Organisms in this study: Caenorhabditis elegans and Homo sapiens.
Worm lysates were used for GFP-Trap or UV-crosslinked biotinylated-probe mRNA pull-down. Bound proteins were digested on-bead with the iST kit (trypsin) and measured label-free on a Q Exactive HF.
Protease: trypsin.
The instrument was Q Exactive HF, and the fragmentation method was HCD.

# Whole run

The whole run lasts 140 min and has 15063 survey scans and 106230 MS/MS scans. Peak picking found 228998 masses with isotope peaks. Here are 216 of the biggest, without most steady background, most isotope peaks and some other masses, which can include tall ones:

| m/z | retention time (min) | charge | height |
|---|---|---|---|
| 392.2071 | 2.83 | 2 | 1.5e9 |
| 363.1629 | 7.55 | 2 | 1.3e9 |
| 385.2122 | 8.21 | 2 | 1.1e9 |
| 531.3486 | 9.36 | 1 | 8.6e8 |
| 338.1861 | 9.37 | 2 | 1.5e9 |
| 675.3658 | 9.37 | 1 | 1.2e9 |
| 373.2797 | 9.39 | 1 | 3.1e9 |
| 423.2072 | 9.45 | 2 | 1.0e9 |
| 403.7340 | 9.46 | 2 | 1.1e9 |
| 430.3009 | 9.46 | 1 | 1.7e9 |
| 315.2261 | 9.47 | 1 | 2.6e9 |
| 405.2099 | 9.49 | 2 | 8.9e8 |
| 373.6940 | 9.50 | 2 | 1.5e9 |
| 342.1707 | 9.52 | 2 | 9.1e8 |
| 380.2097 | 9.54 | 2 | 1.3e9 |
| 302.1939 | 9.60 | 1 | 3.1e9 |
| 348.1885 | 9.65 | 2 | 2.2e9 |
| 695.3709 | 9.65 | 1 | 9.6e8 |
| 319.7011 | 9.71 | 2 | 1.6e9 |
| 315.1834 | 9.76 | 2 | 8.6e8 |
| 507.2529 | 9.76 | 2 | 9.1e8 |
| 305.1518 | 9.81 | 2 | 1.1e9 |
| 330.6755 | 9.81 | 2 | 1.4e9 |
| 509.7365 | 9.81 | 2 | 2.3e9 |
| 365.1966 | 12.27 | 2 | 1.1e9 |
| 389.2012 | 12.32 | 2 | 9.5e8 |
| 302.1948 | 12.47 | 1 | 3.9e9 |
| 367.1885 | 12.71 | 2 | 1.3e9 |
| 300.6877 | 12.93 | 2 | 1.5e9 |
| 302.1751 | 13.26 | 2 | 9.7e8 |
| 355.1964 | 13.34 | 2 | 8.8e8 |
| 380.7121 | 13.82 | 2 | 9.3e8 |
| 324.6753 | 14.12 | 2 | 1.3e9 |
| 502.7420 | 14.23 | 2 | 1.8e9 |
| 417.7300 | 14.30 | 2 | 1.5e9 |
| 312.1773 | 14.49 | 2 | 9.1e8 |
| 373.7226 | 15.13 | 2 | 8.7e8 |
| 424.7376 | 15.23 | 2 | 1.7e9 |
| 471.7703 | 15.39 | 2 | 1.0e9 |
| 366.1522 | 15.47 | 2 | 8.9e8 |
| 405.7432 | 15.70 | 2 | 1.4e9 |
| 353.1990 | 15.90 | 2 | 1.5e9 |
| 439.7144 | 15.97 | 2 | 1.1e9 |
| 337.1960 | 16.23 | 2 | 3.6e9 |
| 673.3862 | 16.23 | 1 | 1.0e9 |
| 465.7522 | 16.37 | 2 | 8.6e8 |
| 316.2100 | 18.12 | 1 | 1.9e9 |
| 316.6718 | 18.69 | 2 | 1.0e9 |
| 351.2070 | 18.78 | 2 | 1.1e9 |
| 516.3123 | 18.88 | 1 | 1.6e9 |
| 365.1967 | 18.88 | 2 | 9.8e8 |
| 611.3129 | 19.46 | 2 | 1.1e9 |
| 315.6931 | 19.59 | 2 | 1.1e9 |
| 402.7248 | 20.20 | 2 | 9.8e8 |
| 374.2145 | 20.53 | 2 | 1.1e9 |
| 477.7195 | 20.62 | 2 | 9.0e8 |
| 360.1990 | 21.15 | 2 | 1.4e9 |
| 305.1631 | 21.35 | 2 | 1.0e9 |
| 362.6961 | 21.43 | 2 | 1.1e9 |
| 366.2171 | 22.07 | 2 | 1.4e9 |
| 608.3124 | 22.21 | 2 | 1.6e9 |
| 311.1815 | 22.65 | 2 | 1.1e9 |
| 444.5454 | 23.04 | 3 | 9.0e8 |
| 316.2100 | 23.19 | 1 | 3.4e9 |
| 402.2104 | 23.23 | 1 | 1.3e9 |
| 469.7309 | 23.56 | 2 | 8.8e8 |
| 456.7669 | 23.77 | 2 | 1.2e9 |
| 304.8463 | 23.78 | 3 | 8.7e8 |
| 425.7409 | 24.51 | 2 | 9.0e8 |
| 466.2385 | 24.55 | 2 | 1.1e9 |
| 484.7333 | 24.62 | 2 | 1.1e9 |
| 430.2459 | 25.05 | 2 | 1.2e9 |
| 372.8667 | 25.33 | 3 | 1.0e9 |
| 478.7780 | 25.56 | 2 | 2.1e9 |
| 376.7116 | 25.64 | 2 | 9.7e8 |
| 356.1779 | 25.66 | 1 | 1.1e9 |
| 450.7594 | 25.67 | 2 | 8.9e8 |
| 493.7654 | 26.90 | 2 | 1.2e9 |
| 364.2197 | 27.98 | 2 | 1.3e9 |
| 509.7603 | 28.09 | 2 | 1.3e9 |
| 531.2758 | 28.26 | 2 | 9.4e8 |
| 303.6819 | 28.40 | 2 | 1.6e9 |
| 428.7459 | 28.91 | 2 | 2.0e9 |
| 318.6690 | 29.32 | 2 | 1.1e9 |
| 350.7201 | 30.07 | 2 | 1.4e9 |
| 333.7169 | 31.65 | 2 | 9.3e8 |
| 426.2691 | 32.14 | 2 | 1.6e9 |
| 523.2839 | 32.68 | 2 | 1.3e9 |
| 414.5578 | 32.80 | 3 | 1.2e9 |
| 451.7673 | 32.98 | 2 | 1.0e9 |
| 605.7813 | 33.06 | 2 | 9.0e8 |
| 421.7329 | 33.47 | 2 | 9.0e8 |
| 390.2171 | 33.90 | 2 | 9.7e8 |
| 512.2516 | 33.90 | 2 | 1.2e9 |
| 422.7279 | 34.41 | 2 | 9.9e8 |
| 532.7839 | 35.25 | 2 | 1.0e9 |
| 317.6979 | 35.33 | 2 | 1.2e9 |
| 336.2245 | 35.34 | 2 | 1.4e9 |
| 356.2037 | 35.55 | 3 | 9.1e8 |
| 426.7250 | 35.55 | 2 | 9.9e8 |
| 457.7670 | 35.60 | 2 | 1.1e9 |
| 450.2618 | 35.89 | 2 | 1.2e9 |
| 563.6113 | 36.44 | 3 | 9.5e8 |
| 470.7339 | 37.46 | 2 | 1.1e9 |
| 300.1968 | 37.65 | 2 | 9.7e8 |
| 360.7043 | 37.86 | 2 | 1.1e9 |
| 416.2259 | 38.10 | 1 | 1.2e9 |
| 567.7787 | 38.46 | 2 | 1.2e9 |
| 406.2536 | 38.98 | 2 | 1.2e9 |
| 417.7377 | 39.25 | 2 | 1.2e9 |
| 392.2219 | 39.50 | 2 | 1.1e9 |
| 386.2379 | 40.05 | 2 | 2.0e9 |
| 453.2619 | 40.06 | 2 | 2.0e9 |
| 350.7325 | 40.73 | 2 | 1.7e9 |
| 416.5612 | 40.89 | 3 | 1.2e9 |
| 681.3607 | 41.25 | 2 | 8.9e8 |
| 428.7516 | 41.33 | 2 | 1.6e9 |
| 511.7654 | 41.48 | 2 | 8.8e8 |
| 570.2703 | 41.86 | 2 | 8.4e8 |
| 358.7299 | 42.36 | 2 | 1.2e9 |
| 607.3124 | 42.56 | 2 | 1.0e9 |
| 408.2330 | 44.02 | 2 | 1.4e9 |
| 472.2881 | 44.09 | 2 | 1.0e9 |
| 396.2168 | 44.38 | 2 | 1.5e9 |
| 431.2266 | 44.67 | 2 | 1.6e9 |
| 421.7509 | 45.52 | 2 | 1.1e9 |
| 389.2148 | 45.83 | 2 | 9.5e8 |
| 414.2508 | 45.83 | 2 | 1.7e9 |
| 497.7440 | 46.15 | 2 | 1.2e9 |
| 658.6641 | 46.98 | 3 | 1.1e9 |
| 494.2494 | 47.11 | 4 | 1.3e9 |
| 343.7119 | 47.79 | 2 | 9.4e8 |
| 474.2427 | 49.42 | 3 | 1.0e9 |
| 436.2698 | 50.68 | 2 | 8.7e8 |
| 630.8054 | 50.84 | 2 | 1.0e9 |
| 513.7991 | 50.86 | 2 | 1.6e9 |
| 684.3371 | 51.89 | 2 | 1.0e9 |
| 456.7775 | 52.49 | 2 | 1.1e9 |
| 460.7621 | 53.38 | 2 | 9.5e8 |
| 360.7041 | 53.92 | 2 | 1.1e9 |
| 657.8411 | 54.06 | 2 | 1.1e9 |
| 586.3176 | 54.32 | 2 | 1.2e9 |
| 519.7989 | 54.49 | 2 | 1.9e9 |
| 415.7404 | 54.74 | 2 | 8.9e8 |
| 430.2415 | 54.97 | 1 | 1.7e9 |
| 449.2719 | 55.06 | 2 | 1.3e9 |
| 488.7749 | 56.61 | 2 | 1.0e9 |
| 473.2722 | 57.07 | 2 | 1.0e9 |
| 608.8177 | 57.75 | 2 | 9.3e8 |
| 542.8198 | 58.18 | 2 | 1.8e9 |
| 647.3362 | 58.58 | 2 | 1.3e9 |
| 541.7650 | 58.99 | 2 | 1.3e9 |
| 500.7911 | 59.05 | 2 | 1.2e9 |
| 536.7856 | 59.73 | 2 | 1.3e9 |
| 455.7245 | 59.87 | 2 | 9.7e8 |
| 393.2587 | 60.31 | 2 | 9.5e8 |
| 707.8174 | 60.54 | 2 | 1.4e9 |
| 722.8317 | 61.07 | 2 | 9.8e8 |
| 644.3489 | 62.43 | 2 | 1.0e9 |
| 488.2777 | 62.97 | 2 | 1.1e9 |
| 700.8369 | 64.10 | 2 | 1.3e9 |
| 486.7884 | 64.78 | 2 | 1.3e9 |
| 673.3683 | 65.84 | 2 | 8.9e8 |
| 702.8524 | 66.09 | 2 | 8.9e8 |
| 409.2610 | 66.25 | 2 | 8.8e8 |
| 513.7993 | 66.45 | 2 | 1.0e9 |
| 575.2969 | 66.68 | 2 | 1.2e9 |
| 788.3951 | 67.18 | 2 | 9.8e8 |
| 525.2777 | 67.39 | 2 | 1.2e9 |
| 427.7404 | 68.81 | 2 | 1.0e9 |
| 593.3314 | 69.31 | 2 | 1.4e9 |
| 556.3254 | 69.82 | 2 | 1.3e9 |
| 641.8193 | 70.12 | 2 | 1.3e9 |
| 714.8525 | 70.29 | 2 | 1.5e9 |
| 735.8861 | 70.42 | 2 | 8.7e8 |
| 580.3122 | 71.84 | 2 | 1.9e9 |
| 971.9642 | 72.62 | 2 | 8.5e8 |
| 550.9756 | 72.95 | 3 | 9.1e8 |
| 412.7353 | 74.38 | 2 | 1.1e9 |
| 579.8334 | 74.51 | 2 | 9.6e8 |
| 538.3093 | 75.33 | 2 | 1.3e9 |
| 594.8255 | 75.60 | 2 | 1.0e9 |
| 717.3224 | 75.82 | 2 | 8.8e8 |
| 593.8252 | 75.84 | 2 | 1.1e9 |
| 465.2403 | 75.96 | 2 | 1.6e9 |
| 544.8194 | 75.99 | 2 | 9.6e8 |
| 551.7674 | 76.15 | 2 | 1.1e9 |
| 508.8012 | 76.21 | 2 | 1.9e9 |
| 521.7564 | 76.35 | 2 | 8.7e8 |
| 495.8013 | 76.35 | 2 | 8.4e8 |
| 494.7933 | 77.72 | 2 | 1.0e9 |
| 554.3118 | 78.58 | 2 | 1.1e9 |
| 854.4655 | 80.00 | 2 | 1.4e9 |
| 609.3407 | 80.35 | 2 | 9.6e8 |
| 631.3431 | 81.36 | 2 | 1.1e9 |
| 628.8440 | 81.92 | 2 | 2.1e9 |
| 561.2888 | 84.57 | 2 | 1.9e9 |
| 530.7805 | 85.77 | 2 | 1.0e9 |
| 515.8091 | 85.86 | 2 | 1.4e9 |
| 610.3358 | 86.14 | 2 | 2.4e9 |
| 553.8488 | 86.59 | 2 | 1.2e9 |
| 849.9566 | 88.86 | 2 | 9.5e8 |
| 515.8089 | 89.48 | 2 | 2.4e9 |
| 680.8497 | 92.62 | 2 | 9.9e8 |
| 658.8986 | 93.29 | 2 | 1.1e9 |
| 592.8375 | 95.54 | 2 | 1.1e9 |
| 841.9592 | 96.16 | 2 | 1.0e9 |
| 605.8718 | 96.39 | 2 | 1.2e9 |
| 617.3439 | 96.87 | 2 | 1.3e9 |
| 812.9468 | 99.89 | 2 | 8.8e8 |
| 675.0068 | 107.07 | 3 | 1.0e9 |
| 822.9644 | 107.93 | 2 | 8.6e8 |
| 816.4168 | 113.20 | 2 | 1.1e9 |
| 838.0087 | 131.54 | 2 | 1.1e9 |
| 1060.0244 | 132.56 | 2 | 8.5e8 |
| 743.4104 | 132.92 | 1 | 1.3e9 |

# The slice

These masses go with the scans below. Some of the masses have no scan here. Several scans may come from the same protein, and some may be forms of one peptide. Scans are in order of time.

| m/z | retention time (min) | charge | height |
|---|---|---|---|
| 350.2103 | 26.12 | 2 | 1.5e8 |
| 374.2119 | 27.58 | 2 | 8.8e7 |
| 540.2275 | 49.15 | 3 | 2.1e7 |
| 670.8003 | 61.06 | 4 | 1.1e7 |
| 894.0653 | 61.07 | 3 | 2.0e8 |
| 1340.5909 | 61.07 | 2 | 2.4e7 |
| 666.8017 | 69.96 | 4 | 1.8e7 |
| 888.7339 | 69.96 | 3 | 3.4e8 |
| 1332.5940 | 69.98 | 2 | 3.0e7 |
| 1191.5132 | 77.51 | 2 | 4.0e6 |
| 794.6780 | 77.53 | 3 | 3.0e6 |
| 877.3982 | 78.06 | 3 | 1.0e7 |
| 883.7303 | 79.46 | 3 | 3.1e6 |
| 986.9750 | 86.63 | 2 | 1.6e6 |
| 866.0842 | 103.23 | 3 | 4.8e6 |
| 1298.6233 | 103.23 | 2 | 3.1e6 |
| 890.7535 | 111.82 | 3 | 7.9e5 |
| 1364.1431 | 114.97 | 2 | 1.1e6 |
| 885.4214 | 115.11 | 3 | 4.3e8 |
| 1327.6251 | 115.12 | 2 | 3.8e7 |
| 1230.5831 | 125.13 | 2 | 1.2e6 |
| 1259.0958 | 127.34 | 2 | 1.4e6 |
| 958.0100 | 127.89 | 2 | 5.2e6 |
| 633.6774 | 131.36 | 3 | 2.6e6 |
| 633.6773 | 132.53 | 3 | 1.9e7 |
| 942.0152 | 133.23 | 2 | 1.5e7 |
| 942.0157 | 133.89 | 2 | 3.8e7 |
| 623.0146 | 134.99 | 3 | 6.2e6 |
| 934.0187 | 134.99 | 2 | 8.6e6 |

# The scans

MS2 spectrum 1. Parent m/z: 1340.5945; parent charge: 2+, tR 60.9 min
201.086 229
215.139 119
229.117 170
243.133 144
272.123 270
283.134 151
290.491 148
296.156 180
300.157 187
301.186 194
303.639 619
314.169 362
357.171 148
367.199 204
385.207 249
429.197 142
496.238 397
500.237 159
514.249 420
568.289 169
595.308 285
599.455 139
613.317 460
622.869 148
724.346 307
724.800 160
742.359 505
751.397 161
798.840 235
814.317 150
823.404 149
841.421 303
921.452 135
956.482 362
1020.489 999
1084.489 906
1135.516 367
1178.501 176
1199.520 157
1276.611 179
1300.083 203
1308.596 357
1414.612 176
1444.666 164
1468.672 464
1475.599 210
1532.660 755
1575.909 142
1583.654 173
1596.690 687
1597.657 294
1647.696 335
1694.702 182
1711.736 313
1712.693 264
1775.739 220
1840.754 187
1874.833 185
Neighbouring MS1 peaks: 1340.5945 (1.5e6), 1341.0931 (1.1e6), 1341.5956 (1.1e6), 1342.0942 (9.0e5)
Best hit: ELAAEVEVQDGPNEDGEM(ox)FM(ox)RPGK [99%]
Peak labels:
ion	m/z
int. AE	201.086
a_2	215.139
int. EV	229.117
b_2	243.133
int. AAE	272.123
b_3-H2O	296.156
int. AEV	300.157
y_3	301.186
b_3	314.169
b_4-H2O	367.199
b_4	385.207
int. AEVE	429.197
b_5-H2O	496.238
b_5	514.249
b_6-H2O	595.308
b_6	613.317
b_7-H2O	724.346
b_7	742.359
y_6	751.397
y_14 2+	798.840
b_8	841.421
y_9-CH4SO	1020.489
y_9	1084.489
y_10-CH4SO	1135.516
y_10	1199.520
p-CH4SO 2+	1308.596
b_15	1596.690
y_15-CH4SO	1647.696
y_17-CH4SO	1874.833

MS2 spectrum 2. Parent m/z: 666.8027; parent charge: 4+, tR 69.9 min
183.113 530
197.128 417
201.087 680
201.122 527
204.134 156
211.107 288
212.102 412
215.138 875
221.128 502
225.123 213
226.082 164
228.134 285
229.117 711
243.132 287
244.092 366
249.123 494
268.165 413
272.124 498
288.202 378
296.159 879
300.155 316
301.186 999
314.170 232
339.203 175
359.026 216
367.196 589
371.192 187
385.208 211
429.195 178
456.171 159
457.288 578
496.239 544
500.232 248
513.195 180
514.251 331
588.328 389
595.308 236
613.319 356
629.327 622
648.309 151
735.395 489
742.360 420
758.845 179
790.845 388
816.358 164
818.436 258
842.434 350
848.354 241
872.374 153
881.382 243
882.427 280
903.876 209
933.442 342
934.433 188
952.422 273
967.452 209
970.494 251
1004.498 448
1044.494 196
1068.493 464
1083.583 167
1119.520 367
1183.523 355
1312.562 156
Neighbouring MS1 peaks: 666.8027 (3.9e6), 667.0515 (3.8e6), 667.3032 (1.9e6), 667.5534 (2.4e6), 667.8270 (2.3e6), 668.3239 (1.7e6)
Compared with scan 1, the neutral mass is about 15.99 Da lighter. The peaks in common include that scan's b_2, b_3, b_4, b_5, b_6, b_7 and y_3. Shifted by that mass, divided by the ion's charge: that scan's y_6 to 735.395, y_9 to 1068.493, y_10 to 1183.523, y_14 2+ to 790.845.
Best hit: ELAAEVEVQDGPNEDGEM(ox)FMRPGK [98%]
Peak labels:
ion	m/z
int. AE	201.087
int. EV-CO	201.122
y_2	204.134
int. EV-H2O	211.107
int. PN	212.102
a_2	215.138
b_2-H2O	225.123
int. VQ	228.134
int. EV	229.117
b_2	243.132
int. QD	244.092
int. AAE	272.124
b_3-H2O	296.159
int. AEV	300.155
y_3	301.186
b_3	314.170
b_4-H2O	367.196
int. AAEV	371.192
b_4	385.208
int. AEVE	429.195
int. PNED	456.171
y_4	457.288
b_5-H2O	496.239
int. PNEDG	513.195
b_5	514.251
y_5	588.328
b_6-H2O	595.308
b_6	613.319
y_6	735.395
b_7	742.360
y_14-CH4SO 2+	758.845
y_14 2+	790.845
y_15-CH4SO 2+	816.358
y_7-CH4SO	818.436
y_15 2+	848.354
y_7	882.427
y_16-NH3 2+	903.876
y_9-CH4SO	1004.498
y_9	1068.493
y_10-CH4SO	1119.520
y_10	1183.523
y_11	1312.562

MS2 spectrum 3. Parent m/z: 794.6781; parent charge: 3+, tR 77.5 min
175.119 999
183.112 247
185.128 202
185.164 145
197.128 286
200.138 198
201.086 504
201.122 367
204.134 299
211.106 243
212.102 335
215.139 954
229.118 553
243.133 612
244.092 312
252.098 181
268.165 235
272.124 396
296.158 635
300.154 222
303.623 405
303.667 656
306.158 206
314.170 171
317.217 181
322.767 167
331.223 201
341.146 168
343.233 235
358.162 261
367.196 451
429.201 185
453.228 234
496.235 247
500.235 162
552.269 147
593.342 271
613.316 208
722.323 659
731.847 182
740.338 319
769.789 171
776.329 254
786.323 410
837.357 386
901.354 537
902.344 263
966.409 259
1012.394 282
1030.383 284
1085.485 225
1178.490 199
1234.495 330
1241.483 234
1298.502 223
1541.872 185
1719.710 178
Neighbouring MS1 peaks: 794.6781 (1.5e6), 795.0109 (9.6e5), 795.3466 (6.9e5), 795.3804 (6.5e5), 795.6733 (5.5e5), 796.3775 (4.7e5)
Relative to scan 2, this peptide measures about 282.17 Da lighter. Recurring here: scan 2's b_2, b_3 and b_6. Moved by the same mass: scan 2's y_4 to 175.119 (y_1 here), y_5 to 306.158 (y_2 here), y_6 to 453.228 (y_3 here), y_9 to 786.323 (y_6 here), y_10 to 901.354 (y_7 here).
Best hit: ELAAEVEVQDGPNEDGEM(ox)FMR [98%]
Peak labels:
ion	m/z
y_1	175.119
a_2	215.139
b_2	243.133
int. AAE	272.124
b_3-H2O	296.158
int. AEV	300.154
y_2	306.158
b_3	314.170
int. PNE	341.146
int. EVE	358.162
b_4-H2O	367.196
y_3	453.228
b_5-H2O	496.235
b_6	613.316
y_6-CH4SO	722.323
y_6	786.323
y_7-CH4SO	837.357
y_7	901.354
y_8-H2O	1012.394
y_8	1030.383
y_10	1241.483
y_11	1298.502

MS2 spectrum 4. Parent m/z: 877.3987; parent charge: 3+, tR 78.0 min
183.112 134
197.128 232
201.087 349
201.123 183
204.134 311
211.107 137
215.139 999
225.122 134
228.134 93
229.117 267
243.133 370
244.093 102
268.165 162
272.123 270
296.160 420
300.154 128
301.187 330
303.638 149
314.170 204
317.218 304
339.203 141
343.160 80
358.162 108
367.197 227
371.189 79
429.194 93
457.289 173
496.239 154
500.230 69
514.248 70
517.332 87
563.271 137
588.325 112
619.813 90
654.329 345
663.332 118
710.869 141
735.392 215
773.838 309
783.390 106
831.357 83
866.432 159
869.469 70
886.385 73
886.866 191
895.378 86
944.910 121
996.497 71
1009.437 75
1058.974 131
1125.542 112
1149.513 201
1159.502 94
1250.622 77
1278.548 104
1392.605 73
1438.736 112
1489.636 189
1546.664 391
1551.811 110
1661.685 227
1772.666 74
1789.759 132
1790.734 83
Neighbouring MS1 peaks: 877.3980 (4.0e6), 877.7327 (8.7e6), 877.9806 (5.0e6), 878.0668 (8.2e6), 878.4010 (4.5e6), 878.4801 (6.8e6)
Compared with scan 2, this peptide measures about 34.01 Da lighter. Recurring here: that scan's b_2, b_3, b_5, y_2, y_3, y_4, y_5 and y_6. Shifted by that mass, divided by the ion's charge: that scan's y_10 to 1149.513, y_11 to 1278.548, y_14 2+ to 773.838, y_15 2+ to 831.357.
Best hit: ELAAEVEVQDGPNED(-h2o)GEMFMRPGK [80%]; or ELAAEVEVQDGPNEDGE(-h2o)MFMRPGK [10%]
Peak labels (first sequence):
ion	m/z
int. AE	201.087
int. EV-CO	201.123
y_2	204.134
int. EV-H2O	211.107
a_2	215.139
b_2-H2O	225.122
int. VQ	228.134
int. EV	229.117
b_2	243.133
int. QD	244.093
int. AAE	272.123
b_3-H2O	296.160
int. AEV	300.154
y_3	301.187
b_3	314.170
int. VQD	343.160
int. EVE	358.162
b_4-H2O	367.197
int. AAEV	371.189
int. AEVE	429.194
y_4	457.289
b_5-H2O	496.239
b_5	514.248
y_5	588.325
y_6	735.392
y_14 2+	773.838
y_15 2+	831.357
y_7	866.432
y_16-H2O 2+	886.385
y_16-NH3 2+	886.866
y_16 2+	895.378
y_17 2+	944.910
y_18 2+	1009.437
y_19 2+	1058.974
y_10	1149.513
y_11	1278.548
y_12	1392.605
y_13	1489.636
y_14	1546.664
y_15	1661.685
y_16	1789.759

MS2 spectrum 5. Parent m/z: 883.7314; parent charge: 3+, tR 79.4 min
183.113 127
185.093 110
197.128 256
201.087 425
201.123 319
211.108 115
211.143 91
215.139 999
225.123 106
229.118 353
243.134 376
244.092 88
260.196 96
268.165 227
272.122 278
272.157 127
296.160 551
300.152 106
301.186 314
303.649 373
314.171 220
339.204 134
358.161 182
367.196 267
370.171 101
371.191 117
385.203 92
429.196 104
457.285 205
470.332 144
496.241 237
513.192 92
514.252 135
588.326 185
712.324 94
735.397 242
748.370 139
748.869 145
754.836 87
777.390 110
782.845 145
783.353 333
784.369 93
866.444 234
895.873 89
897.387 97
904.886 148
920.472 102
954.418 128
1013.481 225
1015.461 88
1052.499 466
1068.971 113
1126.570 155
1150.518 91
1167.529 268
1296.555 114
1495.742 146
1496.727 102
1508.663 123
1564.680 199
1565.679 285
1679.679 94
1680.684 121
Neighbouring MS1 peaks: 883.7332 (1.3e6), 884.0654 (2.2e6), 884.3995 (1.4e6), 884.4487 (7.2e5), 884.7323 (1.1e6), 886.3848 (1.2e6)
Against scan 2, the neutral mass is about 15.01 Da lighter. Shared peaks include that scan's b_2, b_3, b_4, b_5, y_3, y_4, y_5 and y_6. Moved by the same mass, divided by the ion's charge: scan 2's y_14 2+ to 783.353.
Best hit: ELAAEVEVQDGPN(deam)EDGEMFMRPGK [95%]
Peak labels:
ion	m/z
int. AE	201.087
int. EV-CO	201.123
int. EV-H2O	211.108
a_2	215.139
b_2-H2O	225.123
int. EV	229.118
b_2	243.134
int. QD	244.092
int. AAE	272.122
b_3-H2O	296.160
y_3	301.186
b_3	314.171
int. EVE	358.161
b_4-H2O	367.196
int. AAEV	371.191
b_4	385.203
int. AEVE	429.196
y_4	457.285
b_5-H2O	496.241
b_5	514.252
y_5	588.326
y_6	735.397
y_13 2+	754.836
y_14 2+	783.353
y_7	866.444
y_16-H2O 2+	895.873
y_16 2+	904.886
y_17 2+	954.418
y_9	1052.499
y_10-NH3	1150.518
y_10	1167.529
y_11	1296.555
y_13	1508.663
y_14	1565.679
y_15	1680.684

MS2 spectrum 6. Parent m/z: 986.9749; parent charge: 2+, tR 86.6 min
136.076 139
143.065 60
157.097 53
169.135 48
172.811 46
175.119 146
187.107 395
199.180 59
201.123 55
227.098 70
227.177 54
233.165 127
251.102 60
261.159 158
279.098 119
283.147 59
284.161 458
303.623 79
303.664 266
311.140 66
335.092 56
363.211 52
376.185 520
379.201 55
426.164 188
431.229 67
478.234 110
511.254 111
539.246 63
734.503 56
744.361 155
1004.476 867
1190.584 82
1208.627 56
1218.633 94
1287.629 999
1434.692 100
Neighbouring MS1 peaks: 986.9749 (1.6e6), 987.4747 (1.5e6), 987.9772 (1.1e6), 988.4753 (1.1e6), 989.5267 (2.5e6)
Best hit: LFDYFPK(cm)PYPNSEAAR [75%]
Peak labels:
ion	m/z
immonium Y	136.076
y_1	175.119
a_2	233.165
int. DY-CO	251.102
b_2	261.159
int. DY	279.098
int. PK(cm)	284.161
int. YF	311.140
b_3	376.185
int. FDY	426.164
int. FPK(cm)	431.229
a_4	511.254
b_4	539.246
y_7	744.361
y_9	1004.476
y_10	1190.584
y_11	1287.629
y_12	1434.692

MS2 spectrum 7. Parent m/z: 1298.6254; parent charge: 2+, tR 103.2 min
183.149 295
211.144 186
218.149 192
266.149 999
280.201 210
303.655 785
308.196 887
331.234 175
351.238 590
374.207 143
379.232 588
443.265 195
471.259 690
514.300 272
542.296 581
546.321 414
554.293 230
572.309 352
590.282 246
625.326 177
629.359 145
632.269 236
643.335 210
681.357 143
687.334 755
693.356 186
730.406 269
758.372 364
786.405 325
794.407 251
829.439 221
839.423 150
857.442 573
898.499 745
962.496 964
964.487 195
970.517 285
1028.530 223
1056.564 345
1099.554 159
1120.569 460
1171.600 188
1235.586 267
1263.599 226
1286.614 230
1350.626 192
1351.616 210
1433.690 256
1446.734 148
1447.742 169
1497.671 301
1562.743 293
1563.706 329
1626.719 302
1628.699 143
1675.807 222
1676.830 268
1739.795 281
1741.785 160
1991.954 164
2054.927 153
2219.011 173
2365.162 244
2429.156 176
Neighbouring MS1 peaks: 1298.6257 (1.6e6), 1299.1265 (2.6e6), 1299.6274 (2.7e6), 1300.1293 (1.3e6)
Best hit: APPIYTDVLEFDDGTPATM(ox)SQIAK [99%]
Peak labels:
ion	m/z
int. PI-CO	183.149
int. PI	211.144
y_2	218.149
b_3	266.149
int. PPI	308.196
y_3	331.234
a_4	351.238
int. PIY	374.207
b_4	379.232
int. PPIY	471.259
a_5	514.300
b_5	542.296
y_5	546.321
int. PPIYT	572.309
int. PIYTD	590.282
b_6-H2O	625.326
y_6-CH4SO	629.359
int. PATM(ox)SQ	632.269
b_6	643.335
int. PPIYTD	687.334
y_6	693.356
y_7-CH4SO	730.406
b_7	758.372
y_7	794.407
a_8	829.439
b_8-H2O	839.423
b_8	857.442
y_9-CH4SO	898.499
y_9	962.496
b_9	970.517
y_11-CH4SO	1056.564
b_10	1099.554
y_11	1120.569
y_12	1235.586
y_13-CH4SO	1286.614
y_13	1350.626
y_14-CH4SO	1433.690
y_14	1497.671
y_15	1626.719
y_16-CH4SO	1675.807
y_16	1739.795
y_19	2054.927

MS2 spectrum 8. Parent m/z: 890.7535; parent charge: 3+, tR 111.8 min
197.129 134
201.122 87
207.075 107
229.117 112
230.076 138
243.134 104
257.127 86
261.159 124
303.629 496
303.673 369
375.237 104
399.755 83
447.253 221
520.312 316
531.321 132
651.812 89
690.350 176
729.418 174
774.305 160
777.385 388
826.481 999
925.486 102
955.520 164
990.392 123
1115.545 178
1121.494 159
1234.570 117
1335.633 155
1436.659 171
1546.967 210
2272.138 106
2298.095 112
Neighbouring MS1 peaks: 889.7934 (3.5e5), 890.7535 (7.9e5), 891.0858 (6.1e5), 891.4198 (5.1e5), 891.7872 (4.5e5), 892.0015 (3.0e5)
Best hit: H(ox)GGEDYVFSLLTGYC(cam)EPPTGVSLR [35%]
Peak labels:
ion	m/z
int. SL	201.122
y_3	375.237
y_5	531.321
y_7	729.418
b_7	774.305
y_8	826.481
y_9	955.520
b_9-H2O	990.392
y_10	1115.545
b_10	1121.494
b_11	1234.570
b_12	1335.633
y_13	1436.659

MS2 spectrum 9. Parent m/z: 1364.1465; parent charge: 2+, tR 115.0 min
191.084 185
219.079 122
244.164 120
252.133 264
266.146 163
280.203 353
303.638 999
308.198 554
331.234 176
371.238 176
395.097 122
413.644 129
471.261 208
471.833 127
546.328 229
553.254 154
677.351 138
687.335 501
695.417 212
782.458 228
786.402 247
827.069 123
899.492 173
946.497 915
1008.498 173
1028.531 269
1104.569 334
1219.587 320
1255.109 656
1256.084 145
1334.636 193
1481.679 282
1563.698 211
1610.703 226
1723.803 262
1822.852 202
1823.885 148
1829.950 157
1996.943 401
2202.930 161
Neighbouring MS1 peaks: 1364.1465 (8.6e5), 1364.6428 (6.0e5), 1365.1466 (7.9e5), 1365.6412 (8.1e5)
Relative to scan 7, the neutral mass is about 131.04 Da heavier. Shared peaks include that scan's y_3 and y_5. Moved by the same mass: scan 7's y_13 to 1481.679 (y_14 here).
Best hit: M(ox)APPIYTDVLEFDDGTPATMSQIAK [90%]
Peak labels:
ion	m/z
a_2	191.084
b_2	219.079
b_3-CH4SO	252.133
int. PPI	308.198
y_3	331.234
int. PPIY	471.261
y_5	546.328
int. PPIYTD	687.335
y_9	946.497
y_11	1104.569
y_12	1219.587
y_23 2+	1255.109
y_13	1334.636
y_14	1481.679
y_16	1723.803

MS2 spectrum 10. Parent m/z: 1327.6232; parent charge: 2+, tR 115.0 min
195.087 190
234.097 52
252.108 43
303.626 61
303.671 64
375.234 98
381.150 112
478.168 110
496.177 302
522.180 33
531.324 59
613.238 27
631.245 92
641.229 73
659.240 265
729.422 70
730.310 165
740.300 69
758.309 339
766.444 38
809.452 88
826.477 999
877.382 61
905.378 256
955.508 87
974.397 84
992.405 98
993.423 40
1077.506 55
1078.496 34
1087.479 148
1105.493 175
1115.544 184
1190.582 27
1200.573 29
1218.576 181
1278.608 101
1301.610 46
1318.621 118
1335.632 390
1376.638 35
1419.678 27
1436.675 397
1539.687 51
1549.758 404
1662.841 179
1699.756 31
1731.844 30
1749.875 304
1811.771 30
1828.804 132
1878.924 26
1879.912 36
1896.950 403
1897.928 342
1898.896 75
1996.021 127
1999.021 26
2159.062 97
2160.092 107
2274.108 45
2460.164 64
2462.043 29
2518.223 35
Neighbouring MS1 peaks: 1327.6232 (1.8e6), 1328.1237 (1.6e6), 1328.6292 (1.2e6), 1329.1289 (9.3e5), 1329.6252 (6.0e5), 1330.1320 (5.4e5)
Best hit: HGGEDYVFSLLTGYC(cam)EPPTGVSLR [99%]
Peak labels:
ion	m/z
b_2	195.087
b_3-H2O	234.097
b_3	252.108
y_3	375.234
b_4	381.150
b_5-H2O	478.168
b_5	496.177
y_5	531.324
a_6	631.245
b_6-H2O	641.229
b_6	659.240
y_7	729.422
a_7	730.310
b_7-H2O	740.300
b_7	758.309
y_8-NH3	809.452
y_8	826.477
a_8	877.382
b_8	905.378
y_9	955.508
b_9-H2O	974.397
b_9	992.405
b_10-H2O	1087.479
b_10	1105.493
y_10	1115.544
a_11	1190.582
b_11-H2O	1200.573
b_11	1218.576
y_11	1278.608
b_12-H2O	1301.610
p-H2O 2+	1318.621
y_12	1335.632
b_13	1376.638
y_13	1436.675
b_14	1539.687
y_14	1549.758
y_15	1662.841
b_15	1699.756
y_16-H2O	1731.844
y_16	1749.875
b_16	1828.804
y_17-H2O	1878.924
y_17-NH3	1879.912
y_17	1896.950
y_18	1996.021
y_19	2159.062
y_20	2274.108
y_22	2460.164

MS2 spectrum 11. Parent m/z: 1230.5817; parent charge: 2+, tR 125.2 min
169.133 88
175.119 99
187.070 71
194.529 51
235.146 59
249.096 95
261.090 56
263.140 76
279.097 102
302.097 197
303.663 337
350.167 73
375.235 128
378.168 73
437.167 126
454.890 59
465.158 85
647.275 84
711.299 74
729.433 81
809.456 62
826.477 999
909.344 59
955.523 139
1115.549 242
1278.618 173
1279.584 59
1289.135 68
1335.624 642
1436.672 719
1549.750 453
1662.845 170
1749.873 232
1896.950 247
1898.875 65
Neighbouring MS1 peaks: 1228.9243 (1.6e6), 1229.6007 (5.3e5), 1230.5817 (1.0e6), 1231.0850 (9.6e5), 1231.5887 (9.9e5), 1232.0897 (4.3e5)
Compared with scan 10, the neutral mass is about 194.08 Da lighter. Recurring here: that scan's y_10, y_11, y_12, y_13, y_14, y_15, y_16 and y_17. Moved by the same mass: scan 10's b_4 to 187.070 (b_2 here), b_5 to 302.097 (b_3 here), b_6 to 465.158 (b_4 here), b_8 to 711.299 (b_6 here).
Best hit: GEDYVFSLLTGYC(cam)EPPTGVSLR [99%]
Peak labels:
ion	m/z
y_1	175.119
b_2	187.070
int. YV-CO	235.146
int. YV	263.140
int. DY	279.097
b_3	302.097
y_3	375.235
int. DYV	378.168
a_4	437.167
b_4	465.158
b_6	711.299
y_7	729.433
y_8-NH3	809.456
y_8	826.477
y_9	955.523
y_10	1115.549
y_11	1278.618
y_12	1335.624
y_13	1436.672
y_14	1549.750
y_15	1662.845
y_16	1749.873
y_17	1896.950

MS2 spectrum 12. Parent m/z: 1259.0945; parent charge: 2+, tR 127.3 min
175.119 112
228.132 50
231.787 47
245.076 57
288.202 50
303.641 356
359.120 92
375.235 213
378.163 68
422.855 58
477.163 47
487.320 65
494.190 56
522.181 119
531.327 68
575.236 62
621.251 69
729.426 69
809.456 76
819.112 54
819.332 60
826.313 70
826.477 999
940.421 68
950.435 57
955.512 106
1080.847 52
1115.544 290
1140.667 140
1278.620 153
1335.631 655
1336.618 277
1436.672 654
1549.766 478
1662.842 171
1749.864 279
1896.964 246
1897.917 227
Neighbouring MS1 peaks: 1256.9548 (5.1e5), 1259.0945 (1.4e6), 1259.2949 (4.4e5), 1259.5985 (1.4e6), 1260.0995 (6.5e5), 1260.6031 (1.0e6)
Relative to scan 11, this peptide measures about 57.03 Da heavier. Shared peaks include that scan's y_10, y_11, y_12, y_13, y_14, y_15, y_16 and y_17. Moved by the same mass: scan 11's b_3 to 359.120 (b_4 here), b_4 to 522.181 (b_5 here).
Best hit: GGEDYVFSLLTGYC(cam)EPPTGVSLR [99%]
Peak labels:
ion	m/z
y_1	175.119
int. ED	245.076
y_2	288.202
b_4	359.120
y_3	375.235
int. DYV	378.163
a_5	494.190
b_5	522.181
y_5	531.327
b_6	621.251
y_7	729.426
y_8-NH3	809.456
y_8	826.477
b_9-H2O	950.435
y_9	955.512
y_10	1115.544
y_11	1278.620
y_12	1335.631
y_13	1436.672
y_14	1549.766
y_15	1662.842
y_16	1749.864
y_17	1896.964

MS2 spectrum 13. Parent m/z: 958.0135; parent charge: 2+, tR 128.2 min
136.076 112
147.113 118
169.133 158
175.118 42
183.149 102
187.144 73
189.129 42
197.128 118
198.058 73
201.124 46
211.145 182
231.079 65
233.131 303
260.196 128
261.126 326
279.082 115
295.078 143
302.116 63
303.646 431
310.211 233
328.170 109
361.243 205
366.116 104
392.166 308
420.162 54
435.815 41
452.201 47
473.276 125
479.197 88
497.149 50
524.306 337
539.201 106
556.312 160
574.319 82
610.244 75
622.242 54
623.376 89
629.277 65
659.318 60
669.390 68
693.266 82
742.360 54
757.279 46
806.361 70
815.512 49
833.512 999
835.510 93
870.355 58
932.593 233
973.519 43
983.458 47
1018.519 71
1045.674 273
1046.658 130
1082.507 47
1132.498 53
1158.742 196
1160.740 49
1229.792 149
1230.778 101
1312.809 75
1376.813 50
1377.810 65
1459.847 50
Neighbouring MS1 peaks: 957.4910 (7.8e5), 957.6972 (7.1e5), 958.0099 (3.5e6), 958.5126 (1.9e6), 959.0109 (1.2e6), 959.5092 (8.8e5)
Best hit: M(ox)LMMM(diox)ALLVPLVYTIK [55%]; or M(ox)LMM(diox)MALLVPLVYTIK [25%]; or MLMM(diox)M(ox)ALLVPLVYTIK [5%]
Peak labels (first sequence):
ion	m/z
immonium Y	136.076
y_1	147.113
int. PL-CO	183.149
b_2-CH4SO	197.128
int. PL	211.145
a_2	233.131
y_2	260.196
b_2	261.126
int. MM(diox)	295.078
int. LVP	310.211
b_3-CH4SO	328.170
y_3	361.243
int. MM(diox)A	366.116
b_3	392.166
int. PLVY	473.276
int. MM(diox)AL	479.197
y_4	524.306
int. LMMM(diox)	539.201
int. PLVYT	574.319
b_5-CH4SO	622.242
y_5	623.376
b_6	757.279
b_7-CH4SO	806.361
y_7-H2O	815.512
y_7	833.512
b_7	870.355
y_8	932.593
y_9	1045.674
b_9	1082.507
y_10	1158.742
y_11	1229.792

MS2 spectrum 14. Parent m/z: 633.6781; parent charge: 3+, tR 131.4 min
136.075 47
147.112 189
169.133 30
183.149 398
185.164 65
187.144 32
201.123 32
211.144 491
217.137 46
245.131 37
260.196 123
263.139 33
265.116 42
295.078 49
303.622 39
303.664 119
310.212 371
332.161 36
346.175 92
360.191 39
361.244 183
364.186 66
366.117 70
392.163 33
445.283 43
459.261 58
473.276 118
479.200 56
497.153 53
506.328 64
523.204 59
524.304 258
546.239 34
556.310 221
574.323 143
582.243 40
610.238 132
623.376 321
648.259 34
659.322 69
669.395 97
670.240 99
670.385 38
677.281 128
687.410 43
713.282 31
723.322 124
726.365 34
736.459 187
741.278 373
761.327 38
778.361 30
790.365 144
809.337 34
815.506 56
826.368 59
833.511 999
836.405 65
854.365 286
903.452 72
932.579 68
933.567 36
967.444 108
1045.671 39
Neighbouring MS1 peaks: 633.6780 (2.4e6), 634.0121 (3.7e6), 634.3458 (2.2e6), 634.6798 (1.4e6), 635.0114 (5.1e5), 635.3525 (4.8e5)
Best hit: MLM(ox)MM(ox)ALLVPLVYTIK [75%]; or MLMM(ox)M(ox)ALLVPLVYTIK [10%]; or MLM(ox)M(ox)MALLVPLVYTIK [10%]
Peak labels (first sequence):
ion	m/z
immonium Y	136.075
y_1	147.112
int. PL-CO	183.149
int. PL	211.144
a_2	217.137
b_2	245.131
y_2	260.196
int. VY	263.139
int. YT	265.116
int. LVP	310.212
int. M(ox)AL	332.161
int. VYT-H2O	346.175
y_3	361.244
int. VYT	364.186
b_3	392.163
int. PLVY	473.276
int. M(ox)MM(ox)A	497.153
b_4	523.204
y_4	524.304
int. PLVYT	574.323
y_5	623.376
b_5	670.240
b_6-CH4SO	677.281
int. PLVYTI	687.410
a_6	713.282
y_6	736.459
b_6	741.278
b_7-CH4SO	790.365
y_7-H2O	815.506
a_7	826.368
y_7	833.511
b_7	854.365
b_8-CH4SO	903.452
y_8	932.579
b_8	967.444
y_9	1045.671

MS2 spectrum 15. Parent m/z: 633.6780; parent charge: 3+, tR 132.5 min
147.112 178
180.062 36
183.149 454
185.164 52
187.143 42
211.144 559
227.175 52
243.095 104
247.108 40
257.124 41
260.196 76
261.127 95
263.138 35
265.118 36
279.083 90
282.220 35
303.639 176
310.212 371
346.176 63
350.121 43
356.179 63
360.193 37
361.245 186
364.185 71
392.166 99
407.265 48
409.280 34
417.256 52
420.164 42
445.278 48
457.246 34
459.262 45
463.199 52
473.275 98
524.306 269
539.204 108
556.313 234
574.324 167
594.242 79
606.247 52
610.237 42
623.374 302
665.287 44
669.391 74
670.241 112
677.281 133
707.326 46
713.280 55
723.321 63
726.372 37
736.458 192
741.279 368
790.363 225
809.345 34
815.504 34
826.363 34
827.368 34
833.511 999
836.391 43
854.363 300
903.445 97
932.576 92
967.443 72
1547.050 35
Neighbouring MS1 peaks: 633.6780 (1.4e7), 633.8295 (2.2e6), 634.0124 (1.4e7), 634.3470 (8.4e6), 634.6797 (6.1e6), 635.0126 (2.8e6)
Best hit: M(ox)LMM(ox)MALLVPLVYTIK [80%]; or MLM(ox)M(ox)MALLVPLVYTIK [10%]; or M(ox)LMMM(ox)ALLVPLVYTIK [5%]
Peak labels (first sequence):
ion	m/z
y_1	147.112
int. PL-CO	183.149
int. PL	211.144
int. LL	227.175
int. YT-H2O	247.108
y_2	260.196
b_2	261.127
int. VY	263.138
int. YT	265.118
int. MM(ox)	279.083
int. LVP	310.212
int. VYT-H2O	346.176
int. M(ox)MA	350.121
y_3	361.245
int. VYT	364.185
b_3	392.166
int. VPLV	409.280
y_7 2+	417.256
int. M(ox)MAL	463.199
int. PLVY	473.275
y_4	524.306
b_4	539.204
int. PLVYT	574.324
b_5-CH4SO	606.247
y_5	623.374
b_5	670.241
b_6-CH4SO	677.281
a_6	713.280
y_6	736.458
b_6	741.279
b_7-CH4SO	790.363
y_7-H2O	815.504
a_7	826.363
a_7 iso1	827.368
y_7	833.511
b_7	854.363
b_8-CH4SO	903.445
y_8	932.576
b_8	967.443

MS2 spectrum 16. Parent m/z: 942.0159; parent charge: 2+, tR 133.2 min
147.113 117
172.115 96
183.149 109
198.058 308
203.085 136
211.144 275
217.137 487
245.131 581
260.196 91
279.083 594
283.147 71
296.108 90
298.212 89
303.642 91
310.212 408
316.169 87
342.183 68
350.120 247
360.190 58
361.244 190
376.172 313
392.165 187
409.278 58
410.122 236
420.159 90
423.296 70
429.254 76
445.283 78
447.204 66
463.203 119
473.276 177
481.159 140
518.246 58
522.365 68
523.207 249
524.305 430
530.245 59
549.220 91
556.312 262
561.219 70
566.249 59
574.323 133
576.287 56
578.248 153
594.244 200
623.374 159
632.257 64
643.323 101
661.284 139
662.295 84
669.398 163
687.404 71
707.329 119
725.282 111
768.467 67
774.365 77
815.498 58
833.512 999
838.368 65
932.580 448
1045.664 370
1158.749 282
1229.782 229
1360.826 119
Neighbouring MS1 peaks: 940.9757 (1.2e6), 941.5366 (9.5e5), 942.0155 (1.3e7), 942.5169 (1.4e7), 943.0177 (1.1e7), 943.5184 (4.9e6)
Best hit: MLMM(ox)MALLVPLVYTIK [75%]; or MLM(ox)MMALLVPLVYTIK [25%]
Peak labels (first sequence):
ion	m/z
y_1	147.113
int. PL-CO	183.149
int. MA	203.085
int. PL	211.144
a_2	217.137
b_2	245.131
y_2	260.196
int. MM(ox)	279.083
int. ALL	298.212
int. LVP	310.212
int. MAL	316.169
int. M(ox)MA	350.120
y_3	361.244
b_3	376.172
int. LMM(ox)	392.165
int. VPLV	409.278
int. MM(ox)M	410.122
int. LLVP	423.296
int. MALL	429.254
int. M(ox)MAL	463.203
int. PLVY	473.276
int. MM(ox)MA	481.159
b_4	523.207
y_4	524.305
int. PLVYT	574.323
y_5	623.374
b_6-CH4SO	661.284
int. PLVYTI	687.404
b_6	725.282
b_7-CH4SO	774.365
y_7-H2O	815.498
y_7	833.512
b_7	838.368
y_8	932.580
y_9	1045.664
y_10	1158.749
y_11	1229.782
y_12	1360.826

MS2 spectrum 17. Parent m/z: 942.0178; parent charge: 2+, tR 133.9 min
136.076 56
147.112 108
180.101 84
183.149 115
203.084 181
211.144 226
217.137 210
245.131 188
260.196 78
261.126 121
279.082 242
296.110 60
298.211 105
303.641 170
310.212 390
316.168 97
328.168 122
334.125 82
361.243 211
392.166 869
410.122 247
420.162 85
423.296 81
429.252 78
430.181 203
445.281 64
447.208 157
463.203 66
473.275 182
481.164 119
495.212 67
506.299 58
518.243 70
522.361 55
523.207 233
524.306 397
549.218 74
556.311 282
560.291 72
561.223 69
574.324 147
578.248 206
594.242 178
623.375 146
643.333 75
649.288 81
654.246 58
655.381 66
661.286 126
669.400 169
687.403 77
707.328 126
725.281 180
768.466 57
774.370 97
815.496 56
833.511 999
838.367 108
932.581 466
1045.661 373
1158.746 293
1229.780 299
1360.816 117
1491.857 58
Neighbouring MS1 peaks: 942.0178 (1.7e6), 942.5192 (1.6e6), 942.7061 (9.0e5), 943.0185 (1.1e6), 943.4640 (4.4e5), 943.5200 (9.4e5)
Best hit: MLM(ox)MMALLVPLVYTIK [50%]; or M(ox)LMMMALLVPLVYTIK [50%]
Peak labels (first sequence):
ion	m/z
immonium Y	136.076
y_1	147.112
int. PL-CO	183.149
int. MA	203.084
int. PL	211.144
a_2	217.137
b_2	245.131
y_2	260.196
int. LM(ox)	261.126
int. M(ox)M	279.082
int. ALL	298.211
int. LVP	310.212
int. MAL	316.168
b_3-CH4SO	328.168
int. MMA	334.125
y_3	361.243
b_3	392.166
int. M(ox)MM	410.122
int. LLVP	423.296
int. MALL	429.252
int. MMAL	447.208
int. PLVY	473.275
a_4	495.212
y_4-H2O	506.299
b_4	523.207
y_4	524.306
int. PLVYT	574.324
y_5	623.375
b_5	654.246
b_6-CH4SO	661.286
int. PLVYTI	687.403
b_6	725.281
b_7-CH4SO	774.370
y_7-H2O	815.496
y_7	833.511
b_7	838.367
y_8	932.581
y_9	1045.661
y_10	1158.746
y_11	1229.780
y_12	1360.816
y_13	1491.857

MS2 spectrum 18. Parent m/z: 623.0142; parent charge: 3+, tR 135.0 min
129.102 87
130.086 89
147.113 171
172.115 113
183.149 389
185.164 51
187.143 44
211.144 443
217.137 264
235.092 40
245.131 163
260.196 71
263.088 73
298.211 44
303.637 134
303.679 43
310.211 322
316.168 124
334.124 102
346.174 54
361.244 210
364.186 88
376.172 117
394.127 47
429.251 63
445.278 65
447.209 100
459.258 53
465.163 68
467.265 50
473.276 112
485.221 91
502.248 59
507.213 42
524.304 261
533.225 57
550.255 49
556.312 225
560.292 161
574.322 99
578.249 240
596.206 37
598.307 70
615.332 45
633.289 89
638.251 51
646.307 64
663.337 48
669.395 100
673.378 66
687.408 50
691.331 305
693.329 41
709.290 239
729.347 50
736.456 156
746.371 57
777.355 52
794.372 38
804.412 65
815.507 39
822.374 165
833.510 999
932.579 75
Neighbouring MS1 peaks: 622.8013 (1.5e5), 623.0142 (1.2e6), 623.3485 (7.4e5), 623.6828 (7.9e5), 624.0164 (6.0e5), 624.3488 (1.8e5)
Best hit: MLMMMALLVPLVYTIK [99%]
Peak labels:
ion	m/z
y_1-H2O	129.102
y_1-NH3	130.086
y_1	147.113
a_2	217.137
b_2	245.131
y_2	260.196
int. ALL	298.211
y_5-NH3 2+	303.679
int. LVP	310.211
int. MAL	316.168
int. MMA	334.124
int. VYT-H2O	346.174
y_3	361.244
int. VYT	364.186
b_3	376.172
int. MMM	394.127
int. MALL	429.251
int. MMAL	447.209
int. MMMA	465.163
int. PLVY	473.276
b_4	507.213
y_4	524.304
int. PLVYT	574.322
b_5	638.251
int. PLVYTI	687.408
b_6	709.290
y_6	736.456
a_7	794.372
y_7-H2O	815.507
b_7	822.374
y_7	833.510
y_8	932.579

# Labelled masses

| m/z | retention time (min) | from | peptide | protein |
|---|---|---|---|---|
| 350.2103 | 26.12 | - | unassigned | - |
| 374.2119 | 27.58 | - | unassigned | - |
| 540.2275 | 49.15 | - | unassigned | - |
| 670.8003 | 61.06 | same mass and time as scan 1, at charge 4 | ELAAEVEVQDGPNEDGEM(ox)FM(ox)RPGK | CYC1 |
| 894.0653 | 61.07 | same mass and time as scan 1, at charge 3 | ELAAEVEVQDGPNEDGEM(ox)FM(ox)RPGK | CYC1 |
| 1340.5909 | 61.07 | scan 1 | ELAAEVEVQDGPNEDGEM(ox)FM(ox)RPGK | CYC1 |
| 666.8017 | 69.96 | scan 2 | ELAAEVEVQDGPNEDGEM(ox)FMRPGK | CYC1 |
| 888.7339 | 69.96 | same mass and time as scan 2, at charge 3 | ELAAEVEVQDGPNEDGEM(ox)FMRPGK | CYC1 |
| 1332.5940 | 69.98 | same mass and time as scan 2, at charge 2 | ELAAEVEVQDGPNEDGEM(ox)FMRPGK | CYC1 |
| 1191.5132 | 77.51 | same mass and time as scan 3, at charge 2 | ELAAEVEVQDGPNEDGEM(ox)FMR | CYC1 |
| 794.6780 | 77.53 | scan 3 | ELAAEVEVQDGPNEDGEM(ox)FMR | CYC1 |
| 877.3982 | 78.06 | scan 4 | ELAAEVEVQDGPNED(-h2o)GEMFMRPGK (site uncertain) | CYC1 |
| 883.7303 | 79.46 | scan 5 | ELAAEVEVQDGPN(deam)EDGEMFMRPGK | CYC1 |
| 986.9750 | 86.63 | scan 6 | LFDYFPK(cm)PYPNSEAAR (uncertain) | CYC1, if the peptide is right |
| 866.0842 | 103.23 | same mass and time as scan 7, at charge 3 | APPIYTDVLEFDDGTPATM(ox)SQIAK | CYC1 |
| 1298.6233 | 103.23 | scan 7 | APPIYTDVLEFDDGTPATM(ox)SQIAK | CYC1 |
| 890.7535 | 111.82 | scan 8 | H(ox)GGEDYVFSLLTGYC(cam)EPPTGVSLR (only a guess) | CYC1, if the peptide is right |
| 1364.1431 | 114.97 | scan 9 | M(ox)APPIYTDVLEFDDGTPATMSQIAK | CYC1 |
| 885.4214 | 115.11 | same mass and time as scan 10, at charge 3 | HGGEDYVFSLLTGYC(cam)EPPTGVSLR | CYC1 |
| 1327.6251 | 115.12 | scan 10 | HGGEDYVFSLLTGYC(cam)EPPTGVSLR | CYC1 |
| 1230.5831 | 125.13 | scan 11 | GEDYVFSLLTGYC(cam)EPPTGVSLR | CYC1 |
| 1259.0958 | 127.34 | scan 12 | GGEDYVFSLLTGYC(cam)EPPTGVSLR | CYC1 |
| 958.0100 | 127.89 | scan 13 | M(ox)LMMM(diox)ALLVPLVYTIK (site uncertain) | CYC1 |
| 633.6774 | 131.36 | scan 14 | MLM(ox)MM(ox)ALLVPLVYTIK (site uncertain) | CYC1 |
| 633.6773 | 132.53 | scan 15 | M(ox)LMM(ox)MALLVPLVYTIK (site uncertain) | CYC1 |
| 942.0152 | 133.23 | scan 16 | MLMM(ox)MALLVPLVYTIK (site uncertain) | CYC1 |
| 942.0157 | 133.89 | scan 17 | MLM(ox)MMALLVPLVYTIK (site uncertain) | CYC1 |
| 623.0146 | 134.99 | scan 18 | MLMMMALLVPLVYTIK | CYC1 |
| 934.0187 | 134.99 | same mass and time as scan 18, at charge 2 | MLMMMALLVPLVYTIK | CYC1 |

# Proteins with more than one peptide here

- Scans 1, 2, 3, 4, 5, 7, 9, 10, 11, 12, 13, 14, 15, 16, 17 and 18: 8 peptides of Cytochrome c1, heme protein, mitochondrial (CYC1, P08574, Homo sapiens). These scans cover residues 147-170, 205-228, 244-268 and 292-307 of its 325 residues. Scans 6 and 8 may belong here too.